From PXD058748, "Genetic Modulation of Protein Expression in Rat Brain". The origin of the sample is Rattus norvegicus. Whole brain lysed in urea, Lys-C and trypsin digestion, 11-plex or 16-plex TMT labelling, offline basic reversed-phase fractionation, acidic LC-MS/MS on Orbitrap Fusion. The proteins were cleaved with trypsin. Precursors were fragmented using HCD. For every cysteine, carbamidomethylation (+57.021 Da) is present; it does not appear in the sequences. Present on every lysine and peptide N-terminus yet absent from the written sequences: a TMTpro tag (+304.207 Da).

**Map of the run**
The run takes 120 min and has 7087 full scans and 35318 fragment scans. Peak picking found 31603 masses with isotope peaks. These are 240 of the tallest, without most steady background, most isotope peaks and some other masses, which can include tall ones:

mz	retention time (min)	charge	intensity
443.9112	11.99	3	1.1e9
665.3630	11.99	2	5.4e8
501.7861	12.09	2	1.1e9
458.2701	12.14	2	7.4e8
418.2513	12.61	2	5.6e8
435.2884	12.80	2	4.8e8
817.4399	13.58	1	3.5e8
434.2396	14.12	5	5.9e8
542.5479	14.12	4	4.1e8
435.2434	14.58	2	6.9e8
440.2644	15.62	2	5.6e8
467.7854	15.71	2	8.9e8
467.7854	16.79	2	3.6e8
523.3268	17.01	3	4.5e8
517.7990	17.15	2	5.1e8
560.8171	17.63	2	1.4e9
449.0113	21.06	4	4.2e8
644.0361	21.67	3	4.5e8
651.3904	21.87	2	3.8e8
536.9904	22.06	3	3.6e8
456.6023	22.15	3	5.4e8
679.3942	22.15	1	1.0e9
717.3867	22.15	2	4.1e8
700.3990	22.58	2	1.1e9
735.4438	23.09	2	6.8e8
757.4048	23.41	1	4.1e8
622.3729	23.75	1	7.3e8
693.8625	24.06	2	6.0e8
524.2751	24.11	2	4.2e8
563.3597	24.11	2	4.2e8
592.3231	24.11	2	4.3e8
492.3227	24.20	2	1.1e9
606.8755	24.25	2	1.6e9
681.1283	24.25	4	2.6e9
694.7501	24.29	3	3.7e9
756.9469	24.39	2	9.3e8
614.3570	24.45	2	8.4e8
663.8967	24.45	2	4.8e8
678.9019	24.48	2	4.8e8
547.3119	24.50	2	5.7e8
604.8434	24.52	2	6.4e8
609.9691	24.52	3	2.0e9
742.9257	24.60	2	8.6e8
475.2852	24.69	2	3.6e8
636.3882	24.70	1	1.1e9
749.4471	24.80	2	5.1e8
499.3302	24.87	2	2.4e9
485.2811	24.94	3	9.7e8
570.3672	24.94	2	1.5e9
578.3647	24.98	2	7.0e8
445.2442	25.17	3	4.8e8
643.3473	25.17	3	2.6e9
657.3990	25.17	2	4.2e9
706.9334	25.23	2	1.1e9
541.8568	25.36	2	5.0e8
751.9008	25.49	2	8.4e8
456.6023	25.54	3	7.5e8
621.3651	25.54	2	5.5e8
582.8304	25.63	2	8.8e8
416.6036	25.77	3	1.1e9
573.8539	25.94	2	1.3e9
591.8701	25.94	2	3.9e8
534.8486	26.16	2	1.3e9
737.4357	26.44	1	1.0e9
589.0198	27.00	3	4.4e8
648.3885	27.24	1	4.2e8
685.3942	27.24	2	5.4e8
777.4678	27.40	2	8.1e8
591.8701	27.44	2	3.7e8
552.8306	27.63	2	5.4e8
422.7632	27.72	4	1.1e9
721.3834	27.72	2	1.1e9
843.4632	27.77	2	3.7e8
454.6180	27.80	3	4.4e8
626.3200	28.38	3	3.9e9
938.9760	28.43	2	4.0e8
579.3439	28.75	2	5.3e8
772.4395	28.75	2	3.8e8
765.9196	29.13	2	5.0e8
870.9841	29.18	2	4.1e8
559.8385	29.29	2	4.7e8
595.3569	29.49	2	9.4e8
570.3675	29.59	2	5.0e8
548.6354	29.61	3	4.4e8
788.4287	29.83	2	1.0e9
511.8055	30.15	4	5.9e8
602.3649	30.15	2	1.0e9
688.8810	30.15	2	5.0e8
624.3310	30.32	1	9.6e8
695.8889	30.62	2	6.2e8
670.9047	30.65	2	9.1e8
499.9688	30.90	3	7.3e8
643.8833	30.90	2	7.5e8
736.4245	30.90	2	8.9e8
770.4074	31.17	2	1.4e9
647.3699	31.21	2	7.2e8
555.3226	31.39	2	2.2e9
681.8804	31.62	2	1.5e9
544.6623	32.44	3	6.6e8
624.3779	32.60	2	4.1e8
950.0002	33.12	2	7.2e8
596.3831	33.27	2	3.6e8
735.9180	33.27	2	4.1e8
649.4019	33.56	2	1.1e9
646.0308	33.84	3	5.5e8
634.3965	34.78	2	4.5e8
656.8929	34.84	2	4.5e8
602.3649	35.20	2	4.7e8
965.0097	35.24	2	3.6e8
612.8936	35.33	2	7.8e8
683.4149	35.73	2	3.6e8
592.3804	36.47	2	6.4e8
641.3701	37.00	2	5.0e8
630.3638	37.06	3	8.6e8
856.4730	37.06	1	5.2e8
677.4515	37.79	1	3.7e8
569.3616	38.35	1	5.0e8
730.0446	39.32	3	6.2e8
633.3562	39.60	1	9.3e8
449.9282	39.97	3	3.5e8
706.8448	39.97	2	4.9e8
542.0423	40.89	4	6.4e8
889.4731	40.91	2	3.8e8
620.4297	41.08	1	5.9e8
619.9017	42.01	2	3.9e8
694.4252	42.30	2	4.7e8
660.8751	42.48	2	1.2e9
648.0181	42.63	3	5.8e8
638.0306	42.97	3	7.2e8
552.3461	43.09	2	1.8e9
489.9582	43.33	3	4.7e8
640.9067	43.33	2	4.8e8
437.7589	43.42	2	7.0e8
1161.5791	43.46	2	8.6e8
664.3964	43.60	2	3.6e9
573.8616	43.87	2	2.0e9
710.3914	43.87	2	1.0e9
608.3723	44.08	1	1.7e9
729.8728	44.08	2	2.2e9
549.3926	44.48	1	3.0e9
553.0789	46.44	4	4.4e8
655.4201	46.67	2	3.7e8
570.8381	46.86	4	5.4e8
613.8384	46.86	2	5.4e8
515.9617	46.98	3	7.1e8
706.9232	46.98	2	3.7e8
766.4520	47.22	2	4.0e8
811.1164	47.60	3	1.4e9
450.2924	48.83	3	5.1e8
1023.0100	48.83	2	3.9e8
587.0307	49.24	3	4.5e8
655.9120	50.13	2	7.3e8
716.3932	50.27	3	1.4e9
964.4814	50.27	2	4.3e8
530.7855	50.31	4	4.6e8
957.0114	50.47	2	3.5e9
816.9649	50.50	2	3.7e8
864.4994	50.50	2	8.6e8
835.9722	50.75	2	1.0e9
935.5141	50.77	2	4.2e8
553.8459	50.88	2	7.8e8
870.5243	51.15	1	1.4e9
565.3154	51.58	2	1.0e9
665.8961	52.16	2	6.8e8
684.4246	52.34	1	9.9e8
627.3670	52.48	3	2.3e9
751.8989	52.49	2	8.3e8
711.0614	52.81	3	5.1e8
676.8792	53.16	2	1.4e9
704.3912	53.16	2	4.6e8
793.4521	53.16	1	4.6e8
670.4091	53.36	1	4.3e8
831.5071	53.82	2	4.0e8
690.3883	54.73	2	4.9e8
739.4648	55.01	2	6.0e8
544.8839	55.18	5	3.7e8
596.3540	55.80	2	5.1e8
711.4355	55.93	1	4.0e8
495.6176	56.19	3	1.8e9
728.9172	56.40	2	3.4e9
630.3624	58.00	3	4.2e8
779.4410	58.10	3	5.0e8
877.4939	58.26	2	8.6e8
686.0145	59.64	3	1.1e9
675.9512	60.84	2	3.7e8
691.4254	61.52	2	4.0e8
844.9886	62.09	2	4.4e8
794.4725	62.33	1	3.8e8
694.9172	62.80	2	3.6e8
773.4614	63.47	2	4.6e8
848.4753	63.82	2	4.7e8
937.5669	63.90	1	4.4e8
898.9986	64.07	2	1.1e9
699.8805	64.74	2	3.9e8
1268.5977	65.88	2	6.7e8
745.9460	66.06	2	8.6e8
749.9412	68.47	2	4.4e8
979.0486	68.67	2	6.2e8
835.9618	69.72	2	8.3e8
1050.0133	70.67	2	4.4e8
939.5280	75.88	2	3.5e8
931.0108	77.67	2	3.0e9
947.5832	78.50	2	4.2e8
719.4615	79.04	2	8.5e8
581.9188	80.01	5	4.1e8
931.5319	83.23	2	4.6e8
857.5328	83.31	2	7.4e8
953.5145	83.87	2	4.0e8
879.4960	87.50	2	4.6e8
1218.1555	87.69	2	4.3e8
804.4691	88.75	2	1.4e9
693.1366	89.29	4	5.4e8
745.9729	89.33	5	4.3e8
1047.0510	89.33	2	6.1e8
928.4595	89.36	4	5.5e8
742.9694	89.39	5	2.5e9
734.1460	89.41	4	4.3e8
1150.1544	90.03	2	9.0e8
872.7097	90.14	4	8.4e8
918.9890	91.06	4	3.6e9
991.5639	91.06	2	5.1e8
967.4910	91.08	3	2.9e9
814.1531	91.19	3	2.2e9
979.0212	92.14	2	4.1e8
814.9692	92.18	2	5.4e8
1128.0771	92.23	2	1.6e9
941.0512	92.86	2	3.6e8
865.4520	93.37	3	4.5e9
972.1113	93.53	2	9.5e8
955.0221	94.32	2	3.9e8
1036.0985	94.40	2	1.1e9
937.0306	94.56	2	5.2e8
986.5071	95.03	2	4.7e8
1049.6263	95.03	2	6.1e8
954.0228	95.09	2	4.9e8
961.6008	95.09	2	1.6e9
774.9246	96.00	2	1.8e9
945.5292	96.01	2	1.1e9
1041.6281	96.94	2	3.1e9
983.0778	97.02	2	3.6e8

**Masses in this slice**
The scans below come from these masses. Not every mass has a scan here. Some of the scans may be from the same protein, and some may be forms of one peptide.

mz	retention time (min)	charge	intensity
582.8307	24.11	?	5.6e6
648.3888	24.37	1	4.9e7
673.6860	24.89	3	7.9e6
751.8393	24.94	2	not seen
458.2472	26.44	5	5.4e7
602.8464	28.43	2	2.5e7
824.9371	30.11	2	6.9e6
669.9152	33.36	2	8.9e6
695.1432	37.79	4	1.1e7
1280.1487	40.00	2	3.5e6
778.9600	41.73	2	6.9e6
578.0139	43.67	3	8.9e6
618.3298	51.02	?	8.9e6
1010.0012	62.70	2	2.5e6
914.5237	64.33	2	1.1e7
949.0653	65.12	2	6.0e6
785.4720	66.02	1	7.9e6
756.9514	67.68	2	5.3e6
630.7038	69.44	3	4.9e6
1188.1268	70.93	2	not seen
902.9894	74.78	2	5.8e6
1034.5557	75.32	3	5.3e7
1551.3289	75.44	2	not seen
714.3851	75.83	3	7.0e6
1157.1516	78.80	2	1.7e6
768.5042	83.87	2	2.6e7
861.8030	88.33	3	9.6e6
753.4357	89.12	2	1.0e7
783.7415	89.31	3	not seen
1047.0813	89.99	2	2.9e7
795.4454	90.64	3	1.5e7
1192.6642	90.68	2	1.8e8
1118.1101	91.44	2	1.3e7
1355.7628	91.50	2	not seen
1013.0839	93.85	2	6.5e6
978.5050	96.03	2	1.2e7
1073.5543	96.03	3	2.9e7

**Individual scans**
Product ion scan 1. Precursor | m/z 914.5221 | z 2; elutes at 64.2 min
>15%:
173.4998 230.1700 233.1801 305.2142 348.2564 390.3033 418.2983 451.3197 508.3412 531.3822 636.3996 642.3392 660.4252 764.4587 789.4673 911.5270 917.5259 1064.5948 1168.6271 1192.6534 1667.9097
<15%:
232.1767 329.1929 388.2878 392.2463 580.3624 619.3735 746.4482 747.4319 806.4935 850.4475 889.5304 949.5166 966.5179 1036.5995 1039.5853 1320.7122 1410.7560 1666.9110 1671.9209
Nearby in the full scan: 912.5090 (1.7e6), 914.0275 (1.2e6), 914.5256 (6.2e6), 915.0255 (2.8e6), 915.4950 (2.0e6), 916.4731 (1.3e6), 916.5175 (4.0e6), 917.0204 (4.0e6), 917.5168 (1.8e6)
Proposed peptide: LLEEQFQQGK (confidence 99%)
Matched peaks: 305.2142 (tag ion) | 390.3033 (a1) | 418.2983 (b1) | 451.3197 (y1) | 508.3412 (y2) | 531.3822 (b2) | 619.3735 (y3-NH3) | 636.3996 (y3) | 660.4252 (b3) | 746.4482 (y4-H2O) | 747.4319 (y4-NH3) | 764.4587 (y4) | 789.4673 (b4) | 889.5304 (a5) | 911.5270 (y5) | 917.5259 (b5) | 1036.5995 (a6) | 1039.5853 (y6) | 1064.5948 (b6) | 1168.6271 (y7) | 1192.6534 (b7) | 1320.7122 (b8) | 1410.7560 (y9)

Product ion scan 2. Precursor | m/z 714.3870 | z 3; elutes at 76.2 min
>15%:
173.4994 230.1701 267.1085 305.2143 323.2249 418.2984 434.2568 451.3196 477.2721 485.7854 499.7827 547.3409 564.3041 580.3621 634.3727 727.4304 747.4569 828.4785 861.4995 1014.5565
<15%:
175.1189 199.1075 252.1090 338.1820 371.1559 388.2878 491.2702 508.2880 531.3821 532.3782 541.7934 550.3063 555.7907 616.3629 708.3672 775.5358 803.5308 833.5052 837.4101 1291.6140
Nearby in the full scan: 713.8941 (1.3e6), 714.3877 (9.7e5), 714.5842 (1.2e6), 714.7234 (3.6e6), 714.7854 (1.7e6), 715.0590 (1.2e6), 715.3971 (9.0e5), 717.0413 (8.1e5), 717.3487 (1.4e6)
Proposed peptide: EISLNHEWTFEK (confidence 99%)
Matched peaks: 252.1090 (NH internal) | 267.1085 (HE internal) | 305.2143 (tag ion) | 434.2568 (b1) | 451.3196 (y1) | 491.2702 (b6-NH3²⁺) | 499.7827 (b6²⁺) | 547.3409 (b2) | 555.7907 (b7-NH3²⁺) | 564.3041 (b7²⁺) | 580.3621 (y2) | 616.3629 (b3-H2O) | 634.3727 (b3) | 727.4304 (y3) | 747.4569 (b4) | 828.4785 (y4) | 833.5052 (a5) | 837.4101 (b11-NH3²⁺) | 861.4995 (b5) | 1014.5565 (y5)

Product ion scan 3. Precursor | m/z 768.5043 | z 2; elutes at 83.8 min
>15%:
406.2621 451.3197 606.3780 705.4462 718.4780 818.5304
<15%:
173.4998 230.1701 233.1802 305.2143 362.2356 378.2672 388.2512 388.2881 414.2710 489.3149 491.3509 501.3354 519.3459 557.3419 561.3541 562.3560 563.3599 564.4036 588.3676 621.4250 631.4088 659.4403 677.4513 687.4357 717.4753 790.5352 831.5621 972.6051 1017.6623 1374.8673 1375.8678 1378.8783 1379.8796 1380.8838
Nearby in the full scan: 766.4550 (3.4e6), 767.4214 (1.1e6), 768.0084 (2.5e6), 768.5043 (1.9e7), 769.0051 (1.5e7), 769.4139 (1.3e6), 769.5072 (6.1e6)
Proposed peptide: TISVIPGLK (confidence 99%)
Matched peaks: 305.2143 (tag ion) | 378.2672 (a1) | 406.2621 (b1) | 451.3197 (y1) | 491.3509 (a2) | 501.3354 (b2-H2O) | 519.3459 (b2) | 564.4036 (y2) | 588.3676 (b3-H2O) | 606.3780 (b3) | 621.4250 (y3) | 677.4513 (a4) | 687.4357 (b4-H2O) | 705.4462 (b4) | 718.4780 (y4) | 790.5352 (a5) | 818.5304 (b5) | 831.5621 (y5) | 972.6051 (b7) | 1017.6623 (y7)

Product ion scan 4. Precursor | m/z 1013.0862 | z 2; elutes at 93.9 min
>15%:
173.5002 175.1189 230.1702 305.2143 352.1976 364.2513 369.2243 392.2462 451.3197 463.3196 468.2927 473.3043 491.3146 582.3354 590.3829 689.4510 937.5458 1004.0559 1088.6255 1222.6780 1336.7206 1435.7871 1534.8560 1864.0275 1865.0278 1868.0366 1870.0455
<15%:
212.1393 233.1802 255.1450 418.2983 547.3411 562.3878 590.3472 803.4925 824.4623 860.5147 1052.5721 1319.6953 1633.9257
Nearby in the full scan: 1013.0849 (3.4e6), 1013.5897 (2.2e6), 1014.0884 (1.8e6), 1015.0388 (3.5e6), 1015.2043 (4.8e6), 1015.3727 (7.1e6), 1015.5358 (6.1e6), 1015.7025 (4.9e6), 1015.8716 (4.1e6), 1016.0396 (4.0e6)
Proposed peptide: SVVVNGIDLLENVPPR (confidence 99%)
Matched peaks: 175.1189 (y1) | 255.1450 (y2-NH3) | 305.2143 (tag ion) | 352.1976 (y3-NH3) | 364.2513 (a1) | 369.2243 (y3) | 392.2462 (b1) | 463.3196 (a2) | 468.2927 (y4) | 473.3043 (b2-H2O) | 491.3146 (b2) | 562.3878 (a3) | 582.3354 (y5) | 590.3829 (b3) | 689.4510 (b4) | 803.4925 (b5) | 824.4623 (y7) | 860.5147 (b6) | 937.5458 (y8) | 1052.5721 (y9) | 1088.6255 (b8) | 1222.6780 (y11) | 1319.6953 (y12-NH3) | 1336.7206 (y12) | 1435.7871 (y13) | 1534.8560 (y14) | 1633.9257 (y15)

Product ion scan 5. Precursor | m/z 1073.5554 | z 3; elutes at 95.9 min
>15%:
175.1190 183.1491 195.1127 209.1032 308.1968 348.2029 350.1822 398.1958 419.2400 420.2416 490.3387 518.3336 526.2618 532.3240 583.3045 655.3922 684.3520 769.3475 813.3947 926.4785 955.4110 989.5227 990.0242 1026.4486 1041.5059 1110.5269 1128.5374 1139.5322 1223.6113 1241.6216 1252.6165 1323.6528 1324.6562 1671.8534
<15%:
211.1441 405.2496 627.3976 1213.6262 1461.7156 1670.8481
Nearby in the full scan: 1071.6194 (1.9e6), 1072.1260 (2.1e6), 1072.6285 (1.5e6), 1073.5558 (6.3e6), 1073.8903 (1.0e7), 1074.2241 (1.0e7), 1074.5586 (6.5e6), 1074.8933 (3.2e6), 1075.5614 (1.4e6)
Proposed peptide: DYTEIDSIPPLPLHALLAADQDTSYR (confidence 99%)
Matched peaks: 175.1190 (y1) | 183.1491 (IP-CO internal) | 195.1127 (PP internal) | 209.1032 (HA internal) | 211.1441 (IP internal) | 308.1968 (IPP internal) | 348.2029 (PLH internal) | 405.2496 (PPLP internal) | 419.2400 (PLHA internal) | 420.2416 (b1) | 518.3336 (PPLPL internal) | 526.2618 (y4) | 532.3240 (PLHAL internal) | 583.3045 (b2) | 655.3922 (PPLPLH internal) | 684.3520 (b3) | 769.3475 (y6) | 813.3947 (b4) | 926.4785 (b5) | 955.4110 (y8) | 989.5227 (y18²⁺) | 1026.4486 (y9) | 1041.5059 (b6) | 1110.5269 (b7-H2O) | 1128.5374 (b7) | 1139.5322 (y10) | 1213.6262 (a8) | 1223.6113 (b8-H2O) | 1241.6216 (b8) | 1252.6165 (y11) | 1323.6528 (y12) | 1324.6562 (y12 iso1) | 1670.8481 (y15) | 1671.8534 (y15 iso1)

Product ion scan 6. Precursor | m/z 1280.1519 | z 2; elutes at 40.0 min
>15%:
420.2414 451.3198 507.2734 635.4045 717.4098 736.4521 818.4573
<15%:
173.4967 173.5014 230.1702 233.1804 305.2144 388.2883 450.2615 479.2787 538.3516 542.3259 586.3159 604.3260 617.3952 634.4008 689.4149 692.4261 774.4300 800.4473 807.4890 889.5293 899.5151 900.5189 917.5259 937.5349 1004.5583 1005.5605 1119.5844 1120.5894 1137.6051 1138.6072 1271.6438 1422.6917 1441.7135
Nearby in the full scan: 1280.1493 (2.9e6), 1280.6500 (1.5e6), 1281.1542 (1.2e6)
Proposed peptide: DSPITVSDSSESNEATPSK (confidence 99%)
Matched peaks: 305.2144 (tag ion) | 420.2414 (b1) | 451.3198 (y1) | 479.2787 (a2) | 507.2734 (b2) | 538.3516 (y2) | 586.3159 (b3-H2O) | 604.3260 (b3) | 617.3952 (y3-H2O) | 635.4045 (y3) | 689.4149 (a4) | 717.4098 (b4) | 736.4521 (y4) | 800.4473 (b5-H2O) | 807.4890 (y5) | 818.4573 (b5) | 889.5293 (a6) | 899.5151 (b6-H2O) | 900.5189 (b6-H2O iso1) | 917.5259 (b6) | 1004.5583 (b7) | 1119.5844 (b8) | 1120.5894 (y8-NH3) | 1137.6051 (y8) | 1138.6072 (y8 iso1) | 1271.6438 (precursor-NH3²⁺) | 1422.6917 (b11)

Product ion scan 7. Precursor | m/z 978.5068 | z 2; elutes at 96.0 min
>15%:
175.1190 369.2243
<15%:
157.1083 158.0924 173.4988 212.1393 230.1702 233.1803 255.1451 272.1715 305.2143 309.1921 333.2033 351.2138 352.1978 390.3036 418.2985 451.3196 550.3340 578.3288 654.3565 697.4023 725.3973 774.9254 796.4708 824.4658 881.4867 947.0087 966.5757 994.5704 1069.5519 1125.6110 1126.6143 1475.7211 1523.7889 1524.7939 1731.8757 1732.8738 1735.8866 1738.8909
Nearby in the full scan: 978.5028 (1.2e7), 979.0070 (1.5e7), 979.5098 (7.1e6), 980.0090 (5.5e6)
Proposed peptide: LCFVGLMSM[+15.9949]IDPPR (confidence 95%)
Matched peaks: 157.1083 (y1-H2O) | 158.0924 (y1-NH3) | 175.1190 (y1) | 255.1451 (y2-NH3) | 272.1715 (y2) | 305.2143 (tag ion) | 351.2138 (y3-H2O) | 352.1978 (y3-NH3) | 369.2243 (y3) | 390.3036 (a1) | 418.2985 (b1) | 550.3340 (a2) | 578.3288 (b2) | 697.4023 (a3) | 725.3973 (b3) | 796.4708 (a4) | 824.4658 (b4) | 881.4867 (b5) | 966.5757 (a6) | 994.5704 (b6) | 1125.6110 (b7) | 1126.6143 (b7 iso1) | 1523.7889 (b11-CH4SO)

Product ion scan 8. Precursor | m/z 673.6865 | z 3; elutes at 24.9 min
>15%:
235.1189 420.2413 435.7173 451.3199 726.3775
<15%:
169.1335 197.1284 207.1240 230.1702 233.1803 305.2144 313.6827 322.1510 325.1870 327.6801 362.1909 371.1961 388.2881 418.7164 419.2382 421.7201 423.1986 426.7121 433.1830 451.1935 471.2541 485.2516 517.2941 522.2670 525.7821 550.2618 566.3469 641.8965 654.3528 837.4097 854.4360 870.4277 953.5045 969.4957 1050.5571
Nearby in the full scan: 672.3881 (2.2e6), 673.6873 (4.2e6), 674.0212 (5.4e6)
Proposed peptide: DPHSEVPVQCDK (confidence 99%)
Matched peaks: 169.1335 (VP-CO internal) | 197.1284 (VP internal) | 207.1240 (PH-CO internal) | 235.1189 (PH internal) | 305.2144 (tag ion) | 322.1510 (PHS internal) | 325.1870 (PVQ internal) | 327.6801 (b3²⁺) | 362.1909 (b4-H2O²⁺) | 371.1961 (b4²⁺) | 418.7164 (y4-H2O²⁺) | 420.2413 (b1) | 426.7121 (b5-H2O²⁺) | 435.7173 (b5²⁺) | 451.1935 (PHSE internal) | 451.3199 (y1) | 485.2516 (b6²⁺) | 517.2941 (b2) | 525.7821 (y6²⁺) | 550.2618 (PHSEV internal) | 566.3469 (y2) | 654.3528 (b3) | 726.3775 (y3) | 837.4097 (y4-NH3) | 854.4360 (y4) | 870.4277 (b5) | 953.5045 (y5) | 969.4957 (b6) | 1050.5571 (y6)

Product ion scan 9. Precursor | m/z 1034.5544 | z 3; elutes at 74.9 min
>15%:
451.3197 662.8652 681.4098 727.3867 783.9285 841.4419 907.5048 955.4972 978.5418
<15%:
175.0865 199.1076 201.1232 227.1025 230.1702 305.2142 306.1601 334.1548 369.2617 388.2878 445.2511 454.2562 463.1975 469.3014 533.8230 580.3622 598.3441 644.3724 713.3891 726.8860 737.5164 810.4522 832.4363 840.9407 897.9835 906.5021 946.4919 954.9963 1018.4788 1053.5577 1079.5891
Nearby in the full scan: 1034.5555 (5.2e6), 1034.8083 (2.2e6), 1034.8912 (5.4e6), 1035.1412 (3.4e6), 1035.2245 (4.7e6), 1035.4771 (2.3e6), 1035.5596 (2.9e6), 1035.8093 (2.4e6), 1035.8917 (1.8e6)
Proposed peptide: KAEEEEEIDIDLTAPETEK (confidence 99%)
Matched peaks: 199.1076 (PE-CO internal) | 227.1025 (PE internal) | 305.2142 (tag ion) | 369.2617 (b1²⁺) | 445.2511 (y5-H2O²⁺) | 451.3197 (y1) | 454.2562 (y5²⁺) | 469.3014 (b3²⁺) | 533.8230 (b4²⁺) | 580.3622 (y2) | 598.3441 (b5²⁺) | 662.8652 (b6²⁺) | 681.4098 (y3) | 727.3867 (b7²⁺) | 737.5164 (b1) | 783.9285 (b8²⁺) | 810.4522 (y4) | 832.4363 (b9-H2O²⁺) | 841.4419 (b9²⁺) | 897.9835 (b10²⁺) | 907.5048 (y5) | 946.4919 (b11-H2O²⁺) | 955.4972 (b11²⁺) | 978.5418 (y6) | 1053.5577 (b13-H2O²⁺) | 1079.5891 (y7)

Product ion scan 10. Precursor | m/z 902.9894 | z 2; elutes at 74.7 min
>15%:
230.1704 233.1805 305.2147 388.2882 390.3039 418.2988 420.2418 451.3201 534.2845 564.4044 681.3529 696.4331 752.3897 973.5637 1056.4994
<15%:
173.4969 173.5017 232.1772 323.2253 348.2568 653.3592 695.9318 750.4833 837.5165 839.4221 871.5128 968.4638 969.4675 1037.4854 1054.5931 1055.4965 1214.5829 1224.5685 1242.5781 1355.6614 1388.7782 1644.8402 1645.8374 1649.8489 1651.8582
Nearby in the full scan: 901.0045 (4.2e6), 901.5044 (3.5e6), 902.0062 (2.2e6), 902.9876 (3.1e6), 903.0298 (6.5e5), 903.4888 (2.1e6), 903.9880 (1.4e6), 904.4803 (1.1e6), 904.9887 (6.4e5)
Proposed peptide: DNFASESWLK (confidence 99%)
Matched peaks: 305.2147 (tag ion) | 420.2418 (b1) | 451.3201 (y1) | 534.2845 (b2) | 564.4044 (y2) | 653.3592 (a3) | 681.3529 (b3) | 750.4833 (y3) | 752.3897 (b4) | 837.5165 (y4) | 839.4221 (b5) | 968.4638 (b6) | 969.4675 (b6 iso1) | 1037.4854 (b7-H2O) | 1055.4965 (b7) | 1056.4994 (b7 iso1)

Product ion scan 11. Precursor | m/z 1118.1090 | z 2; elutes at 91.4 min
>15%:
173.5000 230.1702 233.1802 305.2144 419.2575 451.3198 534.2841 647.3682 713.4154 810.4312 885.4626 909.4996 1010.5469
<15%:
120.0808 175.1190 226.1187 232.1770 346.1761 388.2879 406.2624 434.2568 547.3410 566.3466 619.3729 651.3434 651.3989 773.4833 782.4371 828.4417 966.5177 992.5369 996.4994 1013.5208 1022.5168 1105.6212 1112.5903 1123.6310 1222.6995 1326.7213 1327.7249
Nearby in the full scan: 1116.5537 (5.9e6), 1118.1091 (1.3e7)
Proposed peptide: NDIYVTLVQGDFDK (confidence 99%)
Matched peaks: 120.0808 (imm. F) | 305.2144 (tag ion) | 419.2575 (b1) | 451.3198 (y1) | 534.2841 (b2) | 566.3466 (y2) | 619.3729 (a3) | 647.3682 (b3) | 713.4154 (y3) | 782.4371 (a4) | 810.4312 (b4) | 828.4417 (y4) | 885.4626 (y5) | 909.4996 (b5) | 992.5369 (b6-H2O) | 996.4994 (y6-NH3) | 1010.5469 (b6) | 1013.5208 (y6) | 1105.6212 (b7-H2O) | 1112.5903 (y7) | 1123.6310 (b7) | 1222.6995 (b8) | 1326.7213 (y9) | 1327.7249 (y9 iso1)

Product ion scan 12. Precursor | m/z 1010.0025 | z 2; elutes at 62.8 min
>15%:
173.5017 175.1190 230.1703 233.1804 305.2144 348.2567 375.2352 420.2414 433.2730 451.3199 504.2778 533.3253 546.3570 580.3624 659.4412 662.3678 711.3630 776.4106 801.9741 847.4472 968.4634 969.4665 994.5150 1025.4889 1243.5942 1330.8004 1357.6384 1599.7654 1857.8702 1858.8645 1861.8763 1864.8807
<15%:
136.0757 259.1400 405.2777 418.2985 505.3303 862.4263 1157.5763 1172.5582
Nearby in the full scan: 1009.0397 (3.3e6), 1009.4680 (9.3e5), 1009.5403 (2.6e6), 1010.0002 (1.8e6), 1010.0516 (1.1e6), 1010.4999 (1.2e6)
Proposed peptide: DIENAFYTQEEVTR (confidence 99%)
Matched peaks: 136.0757 (imm. Y) | 175.1190 (y1) | 259.1400 (y2-NH3) | 305.2144 (tag ion) | 375.2352 (y3) | 420.2414 (b1) | 504.2778 (y4) | 505.3303 (a2) | 533.3253 (b2) | 662.3678 (b3) | 776.4106 (b4) | 847.4472 (b5) | 862.4263 (y7) | 994.5150 (b6) | 1025.4889 (y8) | 1157.5763 (b7) | 1172.5582 (y9) | 1243.5942 (y10) | 1357.6384 (y11) | 1599.7654 (y13)

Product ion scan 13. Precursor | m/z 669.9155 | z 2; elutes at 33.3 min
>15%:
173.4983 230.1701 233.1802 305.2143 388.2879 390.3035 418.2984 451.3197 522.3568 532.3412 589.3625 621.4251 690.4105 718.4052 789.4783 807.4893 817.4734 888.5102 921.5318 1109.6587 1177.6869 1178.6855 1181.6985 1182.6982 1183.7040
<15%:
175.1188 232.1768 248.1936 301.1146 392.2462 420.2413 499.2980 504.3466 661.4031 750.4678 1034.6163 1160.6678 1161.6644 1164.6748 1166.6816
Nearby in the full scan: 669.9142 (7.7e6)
Proposed peptide: LNGEVAK (confidence 98%)
Matched peaks: 301.1146 (NGE internal) | 305.2143 (tag ion) | 390.3035 (a1) | 418.2984 (b1) | 451.3197 (y1) | 504.3466 (a2) | 522.3568 (y2) | 532.3412 (b2) | 589.3625 (b3) | 621.4251 (y3) | 661.4031 (precursor-NH3²⁺) | 690.4105 (a4) | 718.4052 (b4) | 750.4678 (y4) | 789.4783 (y5-H2O) | 807.4893 (y5) | 817.4734 (b5) | 888.5102 (b6) | 921.5318 (y6)

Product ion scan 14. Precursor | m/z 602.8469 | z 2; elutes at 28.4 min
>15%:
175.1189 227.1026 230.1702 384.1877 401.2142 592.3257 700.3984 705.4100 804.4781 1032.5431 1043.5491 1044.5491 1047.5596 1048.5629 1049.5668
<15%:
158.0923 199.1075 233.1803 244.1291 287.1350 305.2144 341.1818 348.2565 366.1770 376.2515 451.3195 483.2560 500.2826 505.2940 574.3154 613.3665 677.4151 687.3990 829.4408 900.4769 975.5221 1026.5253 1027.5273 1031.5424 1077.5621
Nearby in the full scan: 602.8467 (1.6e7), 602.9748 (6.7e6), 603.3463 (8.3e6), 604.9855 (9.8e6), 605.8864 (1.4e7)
Proposed peptide: AESIVPER (confidence 99%)
Matched peaks: 158.0923 (y1-NH3) | 175.1189 (y1) | 199.1075 (PE-CO internal) | 227.1026 (PE internal) | 287.1350 (y2-NH3) | 305.2144 (tag ion) | 348.2565 (a1) | 376.2515 (b1) | 384.1877 (y3-NH3) | 401.2142 (y3) | 483.2560 (y4-NH3) | 500.2826 (y4) | 505.2940 (b2) | 574.3154 (b3-H2O) | 592.3257 (b3) | 613.3665 (y5) | 677.4151 (a4) | 687.3990 (b4-H2O) | 700.3984 (y6) | 705.4100 (b4) | 804.4781 (b5) | 829.4408 (y7)

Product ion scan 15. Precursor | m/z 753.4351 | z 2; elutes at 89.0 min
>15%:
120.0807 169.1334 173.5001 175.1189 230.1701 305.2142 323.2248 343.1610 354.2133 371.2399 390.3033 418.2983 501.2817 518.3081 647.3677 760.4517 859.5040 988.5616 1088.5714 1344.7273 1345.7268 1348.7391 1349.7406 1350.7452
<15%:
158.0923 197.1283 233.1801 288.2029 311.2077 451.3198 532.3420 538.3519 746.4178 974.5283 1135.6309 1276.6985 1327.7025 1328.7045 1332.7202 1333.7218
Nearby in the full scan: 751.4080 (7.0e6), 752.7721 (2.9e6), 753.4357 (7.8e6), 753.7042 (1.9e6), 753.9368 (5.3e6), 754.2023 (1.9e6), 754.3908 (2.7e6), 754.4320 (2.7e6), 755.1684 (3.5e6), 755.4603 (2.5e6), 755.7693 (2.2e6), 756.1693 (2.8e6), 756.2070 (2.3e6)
Proposed peptide: INDLVEFPVR (confidence 99%)
Matched peaks: 120.0807 (imm. F) | 158.0923 (y1-NH3) | 169.1334 (PV-CO internal) | 175.1189 (y1) | 197.1283 (PV internal) | 305.2142 (tag ion) | 343.1610 (NDL internal) | 354.2133 (y3-NH3) | 371.2399 (y3) | 390.3033 (a1) | 418.2983 (b1) | 501.2817 (y4-NH3) | 518.3081 (y4) | 532.3420 (b2) | 647.3677 (b3) | 746.4178 (y6) | 760.4517 (b4) | 974.5283 (y8) | 988.5616 (b6) | 1088.5714 (y9) | 1135.6309 (b7)

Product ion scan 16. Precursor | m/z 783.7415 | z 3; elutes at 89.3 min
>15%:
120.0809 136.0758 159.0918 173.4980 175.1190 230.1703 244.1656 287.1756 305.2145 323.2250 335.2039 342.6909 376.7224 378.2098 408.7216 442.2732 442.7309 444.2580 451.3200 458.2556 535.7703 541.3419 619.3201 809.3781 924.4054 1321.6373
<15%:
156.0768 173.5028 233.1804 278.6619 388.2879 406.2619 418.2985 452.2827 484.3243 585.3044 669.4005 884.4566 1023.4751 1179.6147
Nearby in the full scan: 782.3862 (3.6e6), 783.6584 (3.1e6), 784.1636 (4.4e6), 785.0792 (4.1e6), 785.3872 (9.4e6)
Proposed peptide: HVQM[+15.9949]VLGQLVDENYLDR (confidence 99%)
Matched peaks: 136.0758 (imm. Y) | 175.1190 (y1) | 305.2145 (tag ion) | 335.2039 (b3²⁺) | 408.7216 (b4²⁺) | 442.2732 (b1) | 458.2556 (b5²⁺) | 541.3419 (b2) | 669.4005 (b3) | 809.3781 (y6) | 924.4054 (y7) | 1023.4751 (y8) | 1321.6373 (y11)

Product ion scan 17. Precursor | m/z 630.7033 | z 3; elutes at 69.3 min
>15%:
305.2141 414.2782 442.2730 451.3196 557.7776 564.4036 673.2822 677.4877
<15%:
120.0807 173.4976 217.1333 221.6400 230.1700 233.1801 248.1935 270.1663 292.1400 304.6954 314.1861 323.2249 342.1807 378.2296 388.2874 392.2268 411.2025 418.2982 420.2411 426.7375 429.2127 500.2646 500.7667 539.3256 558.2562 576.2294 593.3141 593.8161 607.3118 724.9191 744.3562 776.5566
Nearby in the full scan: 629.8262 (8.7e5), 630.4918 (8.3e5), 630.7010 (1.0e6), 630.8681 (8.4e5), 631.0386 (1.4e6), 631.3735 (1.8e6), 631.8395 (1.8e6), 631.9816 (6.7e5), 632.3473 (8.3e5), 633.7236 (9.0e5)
Proposed peptide: HPPFSEDVLLK (confidence 99%)
Matched peaks: 120.0807 (imm. F) | 221.6400 (b1²⁺) | 270.1663 (b2²⁺) | 305.2141 (tag ion) | 342.1807 (PPF internal) | 392.2268 (b4²⁺) | 414.2782 (a1) | 426.7375 (b5-H2O²⁺) | 429.2127 (PPFS internal) | 442.2730 (b1) | 451.3196 (y1) | 500.2646 (b6²⁺) | 500.7667 (b6²⁺ iso1) | 539.3256 (b2) | 557.7776 (b7²⁺) | 558.2562 (PPFSE internal) | 564.4036 (y2) | 576.2294 (PFSED internal) | 607.3118 (b8²⁺) | 673.2822 (PPFSED internal) | 677.4877 (y3) | 724.9191 (y10²⁺) | 776.5566 (y4)

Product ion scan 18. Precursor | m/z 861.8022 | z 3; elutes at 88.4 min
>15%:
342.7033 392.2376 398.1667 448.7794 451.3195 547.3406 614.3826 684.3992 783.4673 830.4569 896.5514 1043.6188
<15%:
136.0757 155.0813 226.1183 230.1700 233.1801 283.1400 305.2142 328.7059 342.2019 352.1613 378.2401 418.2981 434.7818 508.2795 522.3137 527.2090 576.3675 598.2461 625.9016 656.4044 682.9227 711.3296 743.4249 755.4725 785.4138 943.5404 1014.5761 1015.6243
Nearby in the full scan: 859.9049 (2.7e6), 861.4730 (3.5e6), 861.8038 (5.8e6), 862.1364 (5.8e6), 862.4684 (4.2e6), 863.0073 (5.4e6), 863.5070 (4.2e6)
Proposed peptide: LEHVIFPGAGDEAISEYK (confidence 99%)
Matched peaks: 136.0757 (imm. Y) | 155.0813 (PG internal) | 226.1183 (PGA internal) | 283.1400 (PGAG internal) | 305.2142 (tag ion) | 342.7033 (b3²⁺) | 392.2376 (b4²⁺) | 398.1667 (PGAGD internal) | 418.2981 (b1) | 448.7794 (b5²⁺) | 451.3195 (y1) | 522.3137 (b6²⁺) | 527.2090 (PGAGDE internal) | 547.3406 (b2) | 614.3826 (y2) | 656.4044 (a3) | 684.3992 (b3) | 743.4249 (y3) | 755.4725 (a4) | 783.4673 (b4) | 785.4138 (b12²⁺) | 830.4569 (y4) | 896.5514 (b5) | 943.5404 (y5) | 1014.5761 (y6) | 1015.6243 (a6) | 1043.6188 (b6)

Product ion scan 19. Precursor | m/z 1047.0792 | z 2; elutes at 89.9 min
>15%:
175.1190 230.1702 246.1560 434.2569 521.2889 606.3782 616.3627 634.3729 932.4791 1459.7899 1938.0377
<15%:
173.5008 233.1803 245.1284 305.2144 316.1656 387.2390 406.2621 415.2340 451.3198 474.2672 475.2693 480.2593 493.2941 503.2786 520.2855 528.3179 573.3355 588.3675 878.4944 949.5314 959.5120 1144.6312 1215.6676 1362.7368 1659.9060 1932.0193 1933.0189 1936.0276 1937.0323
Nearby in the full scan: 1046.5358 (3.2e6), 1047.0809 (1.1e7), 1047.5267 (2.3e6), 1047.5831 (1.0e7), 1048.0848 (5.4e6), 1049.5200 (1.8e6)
Proposed peptide: ESIPFAVIGSNTVVEAR (confidence 99%)
Matched peaks: 175.1190 (y1) | 245.1284 (PF internal) | 246.1560 (y2) | 305.2144 (tag ion) | 316.1656 (PFA internal) | 406.2621 (a1) | 415.2340 (PFAV internal) | 434.2569 (b1) | 474.2672 (y4) | 493.2941 (a2) | 503.2786 (b2-H2O) | 521.2889 (b2) | 528.3179 (PFAVI internal) | 573.3355 (y5) | 606.3782 (a3) | 616.3627 (b3-H2O) | 634.3729 (b3) | 878.4944 (b5) | 932.4791 (y9) | 949.5314 (b6) | 1144.6312 (y11) | 1215.6676 (y12) | 1362.7368 (y13) | 1459.7899 (y14) | 1659.9060 (y16)

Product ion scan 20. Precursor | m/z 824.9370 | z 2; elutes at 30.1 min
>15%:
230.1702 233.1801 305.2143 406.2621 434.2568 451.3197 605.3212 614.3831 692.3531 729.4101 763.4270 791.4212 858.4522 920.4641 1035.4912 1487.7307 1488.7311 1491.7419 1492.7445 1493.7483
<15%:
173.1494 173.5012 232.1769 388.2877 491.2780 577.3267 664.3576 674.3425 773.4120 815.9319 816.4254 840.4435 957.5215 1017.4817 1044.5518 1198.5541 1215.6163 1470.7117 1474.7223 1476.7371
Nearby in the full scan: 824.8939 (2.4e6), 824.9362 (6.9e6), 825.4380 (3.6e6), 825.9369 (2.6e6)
Proposed peptide: EGNSVEDYK (confidence 99%)
Matched peaks: 305.2143 (tag ion) | 406.2621 (a1) | 434.2568 (b1) | 451.3197 (y1) | 491.2780 (b2) | 577.3267 (a3) | 605.3212 (b3) | 614.3831 (y2) | 664.3576 (a4) | 674.3425 (b4-H2O) | 692.3531 (b4) | 729.4101 (y3) | 763.4270 (a5) | 773.4120 (b5-H2O) | 791.4212 (b5) | 815.9319 (precursor-H2O²⁺) | 816.4254 (precursor-NH3²⁺) | 840.4435 (y4-H2O) | 858.4522 (y4) | 920.4641 (b6) | 957.5215 (y5) | 1017.4817 (b7-H2O) | 1035.4912 (b7) | 1044.5518 (y6) | 1198.5541 (b8) | 1215.6163 (y8)

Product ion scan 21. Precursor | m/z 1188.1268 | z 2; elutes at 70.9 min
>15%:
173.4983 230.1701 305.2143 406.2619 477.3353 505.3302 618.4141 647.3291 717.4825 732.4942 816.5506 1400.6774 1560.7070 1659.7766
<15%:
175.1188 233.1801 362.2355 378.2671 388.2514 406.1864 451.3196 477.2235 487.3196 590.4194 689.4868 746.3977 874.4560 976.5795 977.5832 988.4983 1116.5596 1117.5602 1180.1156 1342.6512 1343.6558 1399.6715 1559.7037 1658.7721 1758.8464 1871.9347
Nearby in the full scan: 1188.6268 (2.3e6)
Proposed peptide: TVLVVCGPEQNGAVGLACAR (confidence 99%)
Matched peaks: 175.1188 (y1) | 305.2143 (tag ion) | 378.2671 (a1) | 406.1864 (y3) | 406.2619 (b1) | 477.2235 (y4) | 477.3353 (a2) | 487.3196 (b2-H2O) | 505.3302 (b2) | 590.4194 (a3) | 618.4141 (b3) | 647.3291 (y6) | 689.4868 (a4) | 717.4825 (b4) | 746.3977 (y7) | 816.5506 (b5) | 874.4560 (y9) | 976.5795 (b6) | 988.4983 (y10) | 1116.5596 (y11) | 1117.5602 (y11 iso1) | 1342.6512 (y13) | 1399.6715 (y14) | 1400.6774 (y14 iso1) | 1559.7037 (y15) | 1658.7721 (y16) | 1659.7766 (y16 iso1)

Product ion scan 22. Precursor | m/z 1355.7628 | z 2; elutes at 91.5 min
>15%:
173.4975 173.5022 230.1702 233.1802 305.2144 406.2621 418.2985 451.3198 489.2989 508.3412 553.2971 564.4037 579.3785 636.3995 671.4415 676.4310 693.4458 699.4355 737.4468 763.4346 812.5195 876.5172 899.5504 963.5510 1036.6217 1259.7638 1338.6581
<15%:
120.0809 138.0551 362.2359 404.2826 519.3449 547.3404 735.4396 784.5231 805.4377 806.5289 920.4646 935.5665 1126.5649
Proposed peptide: TM[+15.9949]PILSPGNTQTLTELELK (confidence 99%)
Matched peaks: 305.2144 (tag ion) | 406.2621 (b1) | 451.3198 (y1) | 489.2989 (b2-CH4SO) | 553.2971 (b2) | 564.4037 (y2) | 693.4458 (y3) | 699.4355 (b4-CH4SO) | 735.4396 (a4) | 763.4346 (b4) | 806.5289 (y4) | 812.5195 (b5-CH4SO) | 876.5172 (b5) | 899.5504 (b6-CH4SO) | 935.5665 (y5) | 963.5510 (b6) | 1036.6217 (y6)

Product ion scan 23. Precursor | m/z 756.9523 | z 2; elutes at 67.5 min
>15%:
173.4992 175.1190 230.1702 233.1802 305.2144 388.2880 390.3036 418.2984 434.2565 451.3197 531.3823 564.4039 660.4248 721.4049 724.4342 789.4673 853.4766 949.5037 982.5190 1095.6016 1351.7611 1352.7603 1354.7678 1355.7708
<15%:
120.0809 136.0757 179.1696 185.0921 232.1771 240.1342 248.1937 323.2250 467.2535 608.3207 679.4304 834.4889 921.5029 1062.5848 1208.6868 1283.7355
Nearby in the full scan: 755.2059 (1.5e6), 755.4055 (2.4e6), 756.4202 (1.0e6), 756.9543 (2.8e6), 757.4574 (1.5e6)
Proposed peptide: LLEECLK (confidence 99%)
Matched peaks: 305.2144 (tag ion) | 390.3036 (a1) | 418.2984 (b1) | 451.3197 (y1) | 531.3823 (b2) | 564.4039 (y2) | 660.4248 (b3) | 724.4342 (y3) | 789.4673 (b4) | 853.4766 (y4) | 921.5029 (a5) | 949.5037 (b5) | 982.5190 (y5) | 1062.5848 (b6) | 1095.6016 (y6)

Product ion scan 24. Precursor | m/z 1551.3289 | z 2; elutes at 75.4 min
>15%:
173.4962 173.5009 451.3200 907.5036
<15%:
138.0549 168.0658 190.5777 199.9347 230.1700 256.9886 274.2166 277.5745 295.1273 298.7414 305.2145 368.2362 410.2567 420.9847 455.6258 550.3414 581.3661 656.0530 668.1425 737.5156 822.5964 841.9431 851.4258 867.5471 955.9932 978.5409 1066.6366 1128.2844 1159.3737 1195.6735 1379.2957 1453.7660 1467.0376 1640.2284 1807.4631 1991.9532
Same neutral mass as scan 9, at another charge. The peaks in common include that scan's b1, y1, y5 and y6.
Proposed peptide: KAEEEEEIDIDLTAPETEK (confidence 90%)
Matched peaks: 305.2145 (tag ion) | 451.3200 (y1) | 737.5156 (b1) | 907.5036 (y5) | 978.5409 (y6) | 1066.6366 (b4) | 1195.6735 (b5) | 1453.7660 (b7)

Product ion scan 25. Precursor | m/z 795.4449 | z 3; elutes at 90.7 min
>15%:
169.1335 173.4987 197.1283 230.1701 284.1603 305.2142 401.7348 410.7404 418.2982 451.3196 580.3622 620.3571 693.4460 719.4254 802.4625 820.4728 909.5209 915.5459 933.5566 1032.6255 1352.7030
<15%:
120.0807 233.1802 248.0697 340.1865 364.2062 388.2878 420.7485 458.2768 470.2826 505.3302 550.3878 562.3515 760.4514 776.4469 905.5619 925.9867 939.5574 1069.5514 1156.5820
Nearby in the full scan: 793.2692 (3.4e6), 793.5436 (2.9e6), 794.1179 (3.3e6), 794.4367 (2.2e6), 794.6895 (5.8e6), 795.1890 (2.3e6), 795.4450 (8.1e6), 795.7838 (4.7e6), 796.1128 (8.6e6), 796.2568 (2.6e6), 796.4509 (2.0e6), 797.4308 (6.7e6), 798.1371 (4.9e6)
Proposed peptide: LSDVTLVPVSCSELEK (confidence 99%)
Matched peaks: 169.1335 (VP-CO internal) | 197.1283 (VP internal) | 248.0697 (SC internal) | 284.1603 (PVS internal) | 305.2142 (tag ion) | 418.2982 (b1) | 451.3196 (y1) | 505.3302 (b2) | 562.3515 (y2-H2O) | 580.3622 (y2) | 620.3571 (b3) | 693.4460 (y3) | 719.4254 (b4) | 802.4625 (b5-H2O) | 820.4728 (b5) | 905.5619 (a6) | 909.5209 (y5) | 915.5459 (b6-H2O) | 933.5566 (b6) | 1032.6255 (b7) | 1069.5514 (y6) | 1156.5820 (y7) | 1352.7030 (y9)

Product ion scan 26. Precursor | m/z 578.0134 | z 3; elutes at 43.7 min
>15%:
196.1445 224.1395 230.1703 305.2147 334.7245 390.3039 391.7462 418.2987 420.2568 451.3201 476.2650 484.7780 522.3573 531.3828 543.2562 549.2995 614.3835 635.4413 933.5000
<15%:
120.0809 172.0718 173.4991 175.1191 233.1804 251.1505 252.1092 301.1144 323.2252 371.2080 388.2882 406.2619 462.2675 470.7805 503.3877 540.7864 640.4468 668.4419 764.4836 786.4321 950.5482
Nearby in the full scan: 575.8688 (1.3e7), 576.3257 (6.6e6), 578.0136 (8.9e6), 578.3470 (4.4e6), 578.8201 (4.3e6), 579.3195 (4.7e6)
Proposed peptide: ILHNGEELAK (confidence 99%)
Matched peaks: 172.0718 (NG internal) | 251.1505 (LH internal) | 252.1092 (HN internal) | 301.1144 (NGE internal) | 305.2147 (tag ion) | 334.7245 (b3²⁺) | 390.3039 (a1) | 391.7462 (b4²⁺) | 418.2987 (b1) | 420.2568 (b5²⁺) | 451.3201 (y1) | 476.2650 (b6-NH3²⁺) | 484.7780 (b6²⁺) | 503.3877 (a2) | 522.3573 (y2) | 531.3828 (b2) | 540.7864 (b7-NH3²⁺) | 549.2995 (b7²⁺) | 635.4413 (y3) | 640.4468 (a3) | 668.4419 (b3) | 764.4836 (y4) | 950.5482 (y6)

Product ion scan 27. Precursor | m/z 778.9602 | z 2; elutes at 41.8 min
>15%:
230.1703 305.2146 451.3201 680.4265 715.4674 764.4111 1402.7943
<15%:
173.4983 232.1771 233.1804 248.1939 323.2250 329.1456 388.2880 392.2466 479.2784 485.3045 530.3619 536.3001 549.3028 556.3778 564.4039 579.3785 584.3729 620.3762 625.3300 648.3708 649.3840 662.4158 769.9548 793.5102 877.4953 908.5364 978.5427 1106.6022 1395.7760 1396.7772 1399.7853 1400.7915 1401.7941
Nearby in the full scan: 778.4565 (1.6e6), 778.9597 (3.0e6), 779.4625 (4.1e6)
Proposed peptide: SSGLDITQK (confidence 99%)
Matched peaks: 305.2146 (tag ion) | 392.2466 (b1) | 451.3201 (y1) | 479.2784 (b2) | 536.3001 (b3) | 579.3785 (y2) | 649.3840 (b4) | 662.4158 (y3-H2O) | 680.4265 (y3) | 764.4111 (b5) | 769.9548 (precursor-H2O²⁺) | 793.5102 (y4) | 877.4953 (b6) | 908.5364 (y5) | 978.5427 (b7) | 1106.6022 (b8)

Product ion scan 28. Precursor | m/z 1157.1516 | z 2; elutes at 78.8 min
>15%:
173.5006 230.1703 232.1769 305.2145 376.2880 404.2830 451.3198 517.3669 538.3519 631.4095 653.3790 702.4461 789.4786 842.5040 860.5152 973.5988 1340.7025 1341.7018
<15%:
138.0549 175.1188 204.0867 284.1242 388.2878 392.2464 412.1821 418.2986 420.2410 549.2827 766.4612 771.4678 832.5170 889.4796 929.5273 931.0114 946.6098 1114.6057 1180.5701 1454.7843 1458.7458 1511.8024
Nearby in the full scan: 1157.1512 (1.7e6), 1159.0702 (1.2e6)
Proposed peptide: VLNASAIPEGQYIDSK (confidence 99%)
Matched peaks: 284.1242 (PEG internal) | 305.2145 (tag ion) | 376.2880 (a1) | 404.2830 (b1) | 412.1821 (PEGQ internal) | 451.3198 (y1) | 517.3669 (b2) | 538.3519 (y2) | 631.4095 (b3) | 653.3790 (y3) | 702.4461 (b4) | 766.4612 (y4) | 771.4678 (b5-H2O) | 789.4786 (b5) | 832.5170 (a6) | 842.5040 (b6-H2O) | 860.5152 (b6) | 929.5273 (y5) | 973.5988 (b7) | 1114.6057 (y7) | 1340.7025 (y9) | 1341.7018 (y9 iso1)

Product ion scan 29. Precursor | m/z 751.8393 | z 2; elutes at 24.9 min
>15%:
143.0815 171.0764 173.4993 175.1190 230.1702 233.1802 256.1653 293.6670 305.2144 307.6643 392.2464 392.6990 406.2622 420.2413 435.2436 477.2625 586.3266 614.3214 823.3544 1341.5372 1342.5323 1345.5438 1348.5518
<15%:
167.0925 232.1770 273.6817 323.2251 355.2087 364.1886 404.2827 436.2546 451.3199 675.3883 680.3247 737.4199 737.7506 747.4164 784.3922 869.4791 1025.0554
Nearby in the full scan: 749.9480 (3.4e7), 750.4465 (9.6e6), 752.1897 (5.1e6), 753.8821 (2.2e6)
Proposed peptide: MEDSMGGCGVR (confidence 90%)
Matched peaks: 175.1190 (y1) | 305.2144 (tag ion) | 436.2546 (b1) | 680.3247 (b3) | 823.3544 (y8)

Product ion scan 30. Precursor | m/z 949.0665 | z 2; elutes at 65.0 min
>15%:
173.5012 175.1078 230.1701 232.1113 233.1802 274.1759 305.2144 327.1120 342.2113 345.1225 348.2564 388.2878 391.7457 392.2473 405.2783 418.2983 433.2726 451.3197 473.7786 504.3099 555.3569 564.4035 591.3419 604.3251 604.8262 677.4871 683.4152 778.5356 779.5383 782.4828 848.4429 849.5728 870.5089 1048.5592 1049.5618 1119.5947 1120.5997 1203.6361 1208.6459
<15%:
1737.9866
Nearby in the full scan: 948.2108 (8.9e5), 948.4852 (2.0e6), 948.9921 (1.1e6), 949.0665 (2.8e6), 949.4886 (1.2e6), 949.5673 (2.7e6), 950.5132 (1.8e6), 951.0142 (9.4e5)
Proposed peptide: QASQETVATILK (confidence 99%)
Matched peaks: 305.2144 (tag ion) | 405.2783 (a1) | 433.2726 (b1) | 451.3197 (y1) | 504.3099 (b2) | 564.4035 (y2) | 591.3419 (b3) | 677.4871 (y3) | 778.5356 (y4) | 848.4429 (b5) | 849.5728 (y5) | 1048.5592 (b7) | 1119.5947 (b8)

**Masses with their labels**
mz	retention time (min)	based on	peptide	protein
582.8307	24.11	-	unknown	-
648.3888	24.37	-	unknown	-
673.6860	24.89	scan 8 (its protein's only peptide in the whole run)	DPHSEVPVQCDK	Fat2 (rests on one peptide)
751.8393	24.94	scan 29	MEDSMGGCGVR	Habp4
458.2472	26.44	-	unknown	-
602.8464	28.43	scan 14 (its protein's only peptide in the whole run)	AESIVPER	Mvd (rests on one peptide)
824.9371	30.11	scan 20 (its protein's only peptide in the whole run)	EGNSVEDYK	Slitrk5 (rests on one peptide)
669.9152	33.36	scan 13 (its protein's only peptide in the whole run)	LNGEVAK	Kcnc1 (rests on one peptide)
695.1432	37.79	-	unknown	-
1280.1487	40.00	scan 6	DSPITVSDSSESNEATPSK	Nwd2
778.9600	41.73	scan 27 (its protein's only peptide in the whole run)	SSGLDITQK	thioredoxin-disulfide reductase (NADPH) (A6IB66) (rests on one peptide)
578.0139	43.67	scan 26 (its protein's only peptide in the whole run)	ILHNGEELAK	Afap1l2 (rests on one peptide)
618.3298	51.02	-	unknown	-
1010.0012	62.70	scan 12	DIENAFYTQEEVTR	Sacs
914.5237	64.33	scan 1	LLEEQFQQGK	Rps8
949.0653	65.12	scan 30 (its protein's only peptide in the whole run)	QASQETVATILK	Patj (rests on one peptide)
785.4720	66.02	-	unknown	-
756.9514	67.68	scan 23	LLEECLK	Nwd2
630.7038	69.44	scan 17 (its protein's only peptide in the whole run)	HPPFSEDVLLK	Snx8 (rests on one peptide)
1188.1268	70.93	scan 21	TVLVVCGPEQNGAVGLACAR	Yjefn3
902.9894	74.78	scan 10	DNFASESWLK	Sacs
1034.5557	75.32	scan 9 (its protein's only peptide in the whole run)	KAEEEEEIDIDLTAPETEK	Pcp4l1 (rests on one peptide)
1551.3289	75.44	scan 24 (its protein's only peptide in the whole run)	KAEEEEEIDIDLTAPETEK	Pcp4l1 (rests on one peptide)
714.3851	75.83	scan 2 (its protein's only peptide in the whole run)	EISLNHEWTFEK	Lrrc8d (rests on one peptide)
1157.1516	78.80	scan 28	VLNASAIPEGQYIDSK	a variant or close relative of Myh4
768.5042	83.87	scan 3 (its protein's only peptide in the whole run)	TISVIPGLK	Scn2a (or a close relative) (rests on one peptide)
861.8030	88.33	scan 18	LEHVIFPGAGDEAISEYK	Dock1
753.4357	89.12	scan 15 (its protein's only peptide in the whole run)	INDLVEFPVR	Usp19 (rests on one peptide)
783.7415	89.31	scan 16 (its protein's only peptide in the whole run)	HVQM[+15.9949]VLGQLVDENYLDR	Ufl1 (rests on one peptide)
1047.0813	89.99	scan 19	ESIPFAVIGSNTVVEAR	Septin4
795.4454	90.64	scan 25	LSDVTLVPVSCSELEK	Ddah2
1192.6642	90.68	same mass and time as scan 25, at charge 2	LSDVTLVPVSCSELEK	Ddah2
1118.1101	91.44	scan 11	NDIYVTLVQGDFDK	Dock1
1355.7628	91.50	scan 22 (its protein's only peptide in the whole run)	TM[+15.9949]PILSPGNTQTLTELELK	Nup85 (rests on one peptide)
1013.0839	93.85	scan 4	SVVVNGIDLLENVPPR	Coro2b
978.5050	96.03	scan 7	LCFVGLMSM[+15.9949]IDPPR	Atp1a3 (or a close relative)
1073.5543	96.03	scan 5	DYTEIDSIPPLPLHALLAADQDTSYR	Dmxl2

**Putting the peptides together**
- Scans 6 and 23: 2 peptides of NACHT and WD repeat domain containing 2 (Nwd2, A0A0G2JZT1). These scans cover residues 105-111 and 1712-1730 of its 1754 residues.
- Scans 10 and 12: 2 peptides of Sacsin (Sacs, D4A1D3). These scans cover residues 1008-1021 and 3246-3255 of its 4590 residues.
- Scans 11 and 18: 2 peptides of Dedicator of cyto-kinesis 1 (Dock1, A0ABK0LYE1). These scans cover residues 447-460 and 483-500 of its 1885 residues.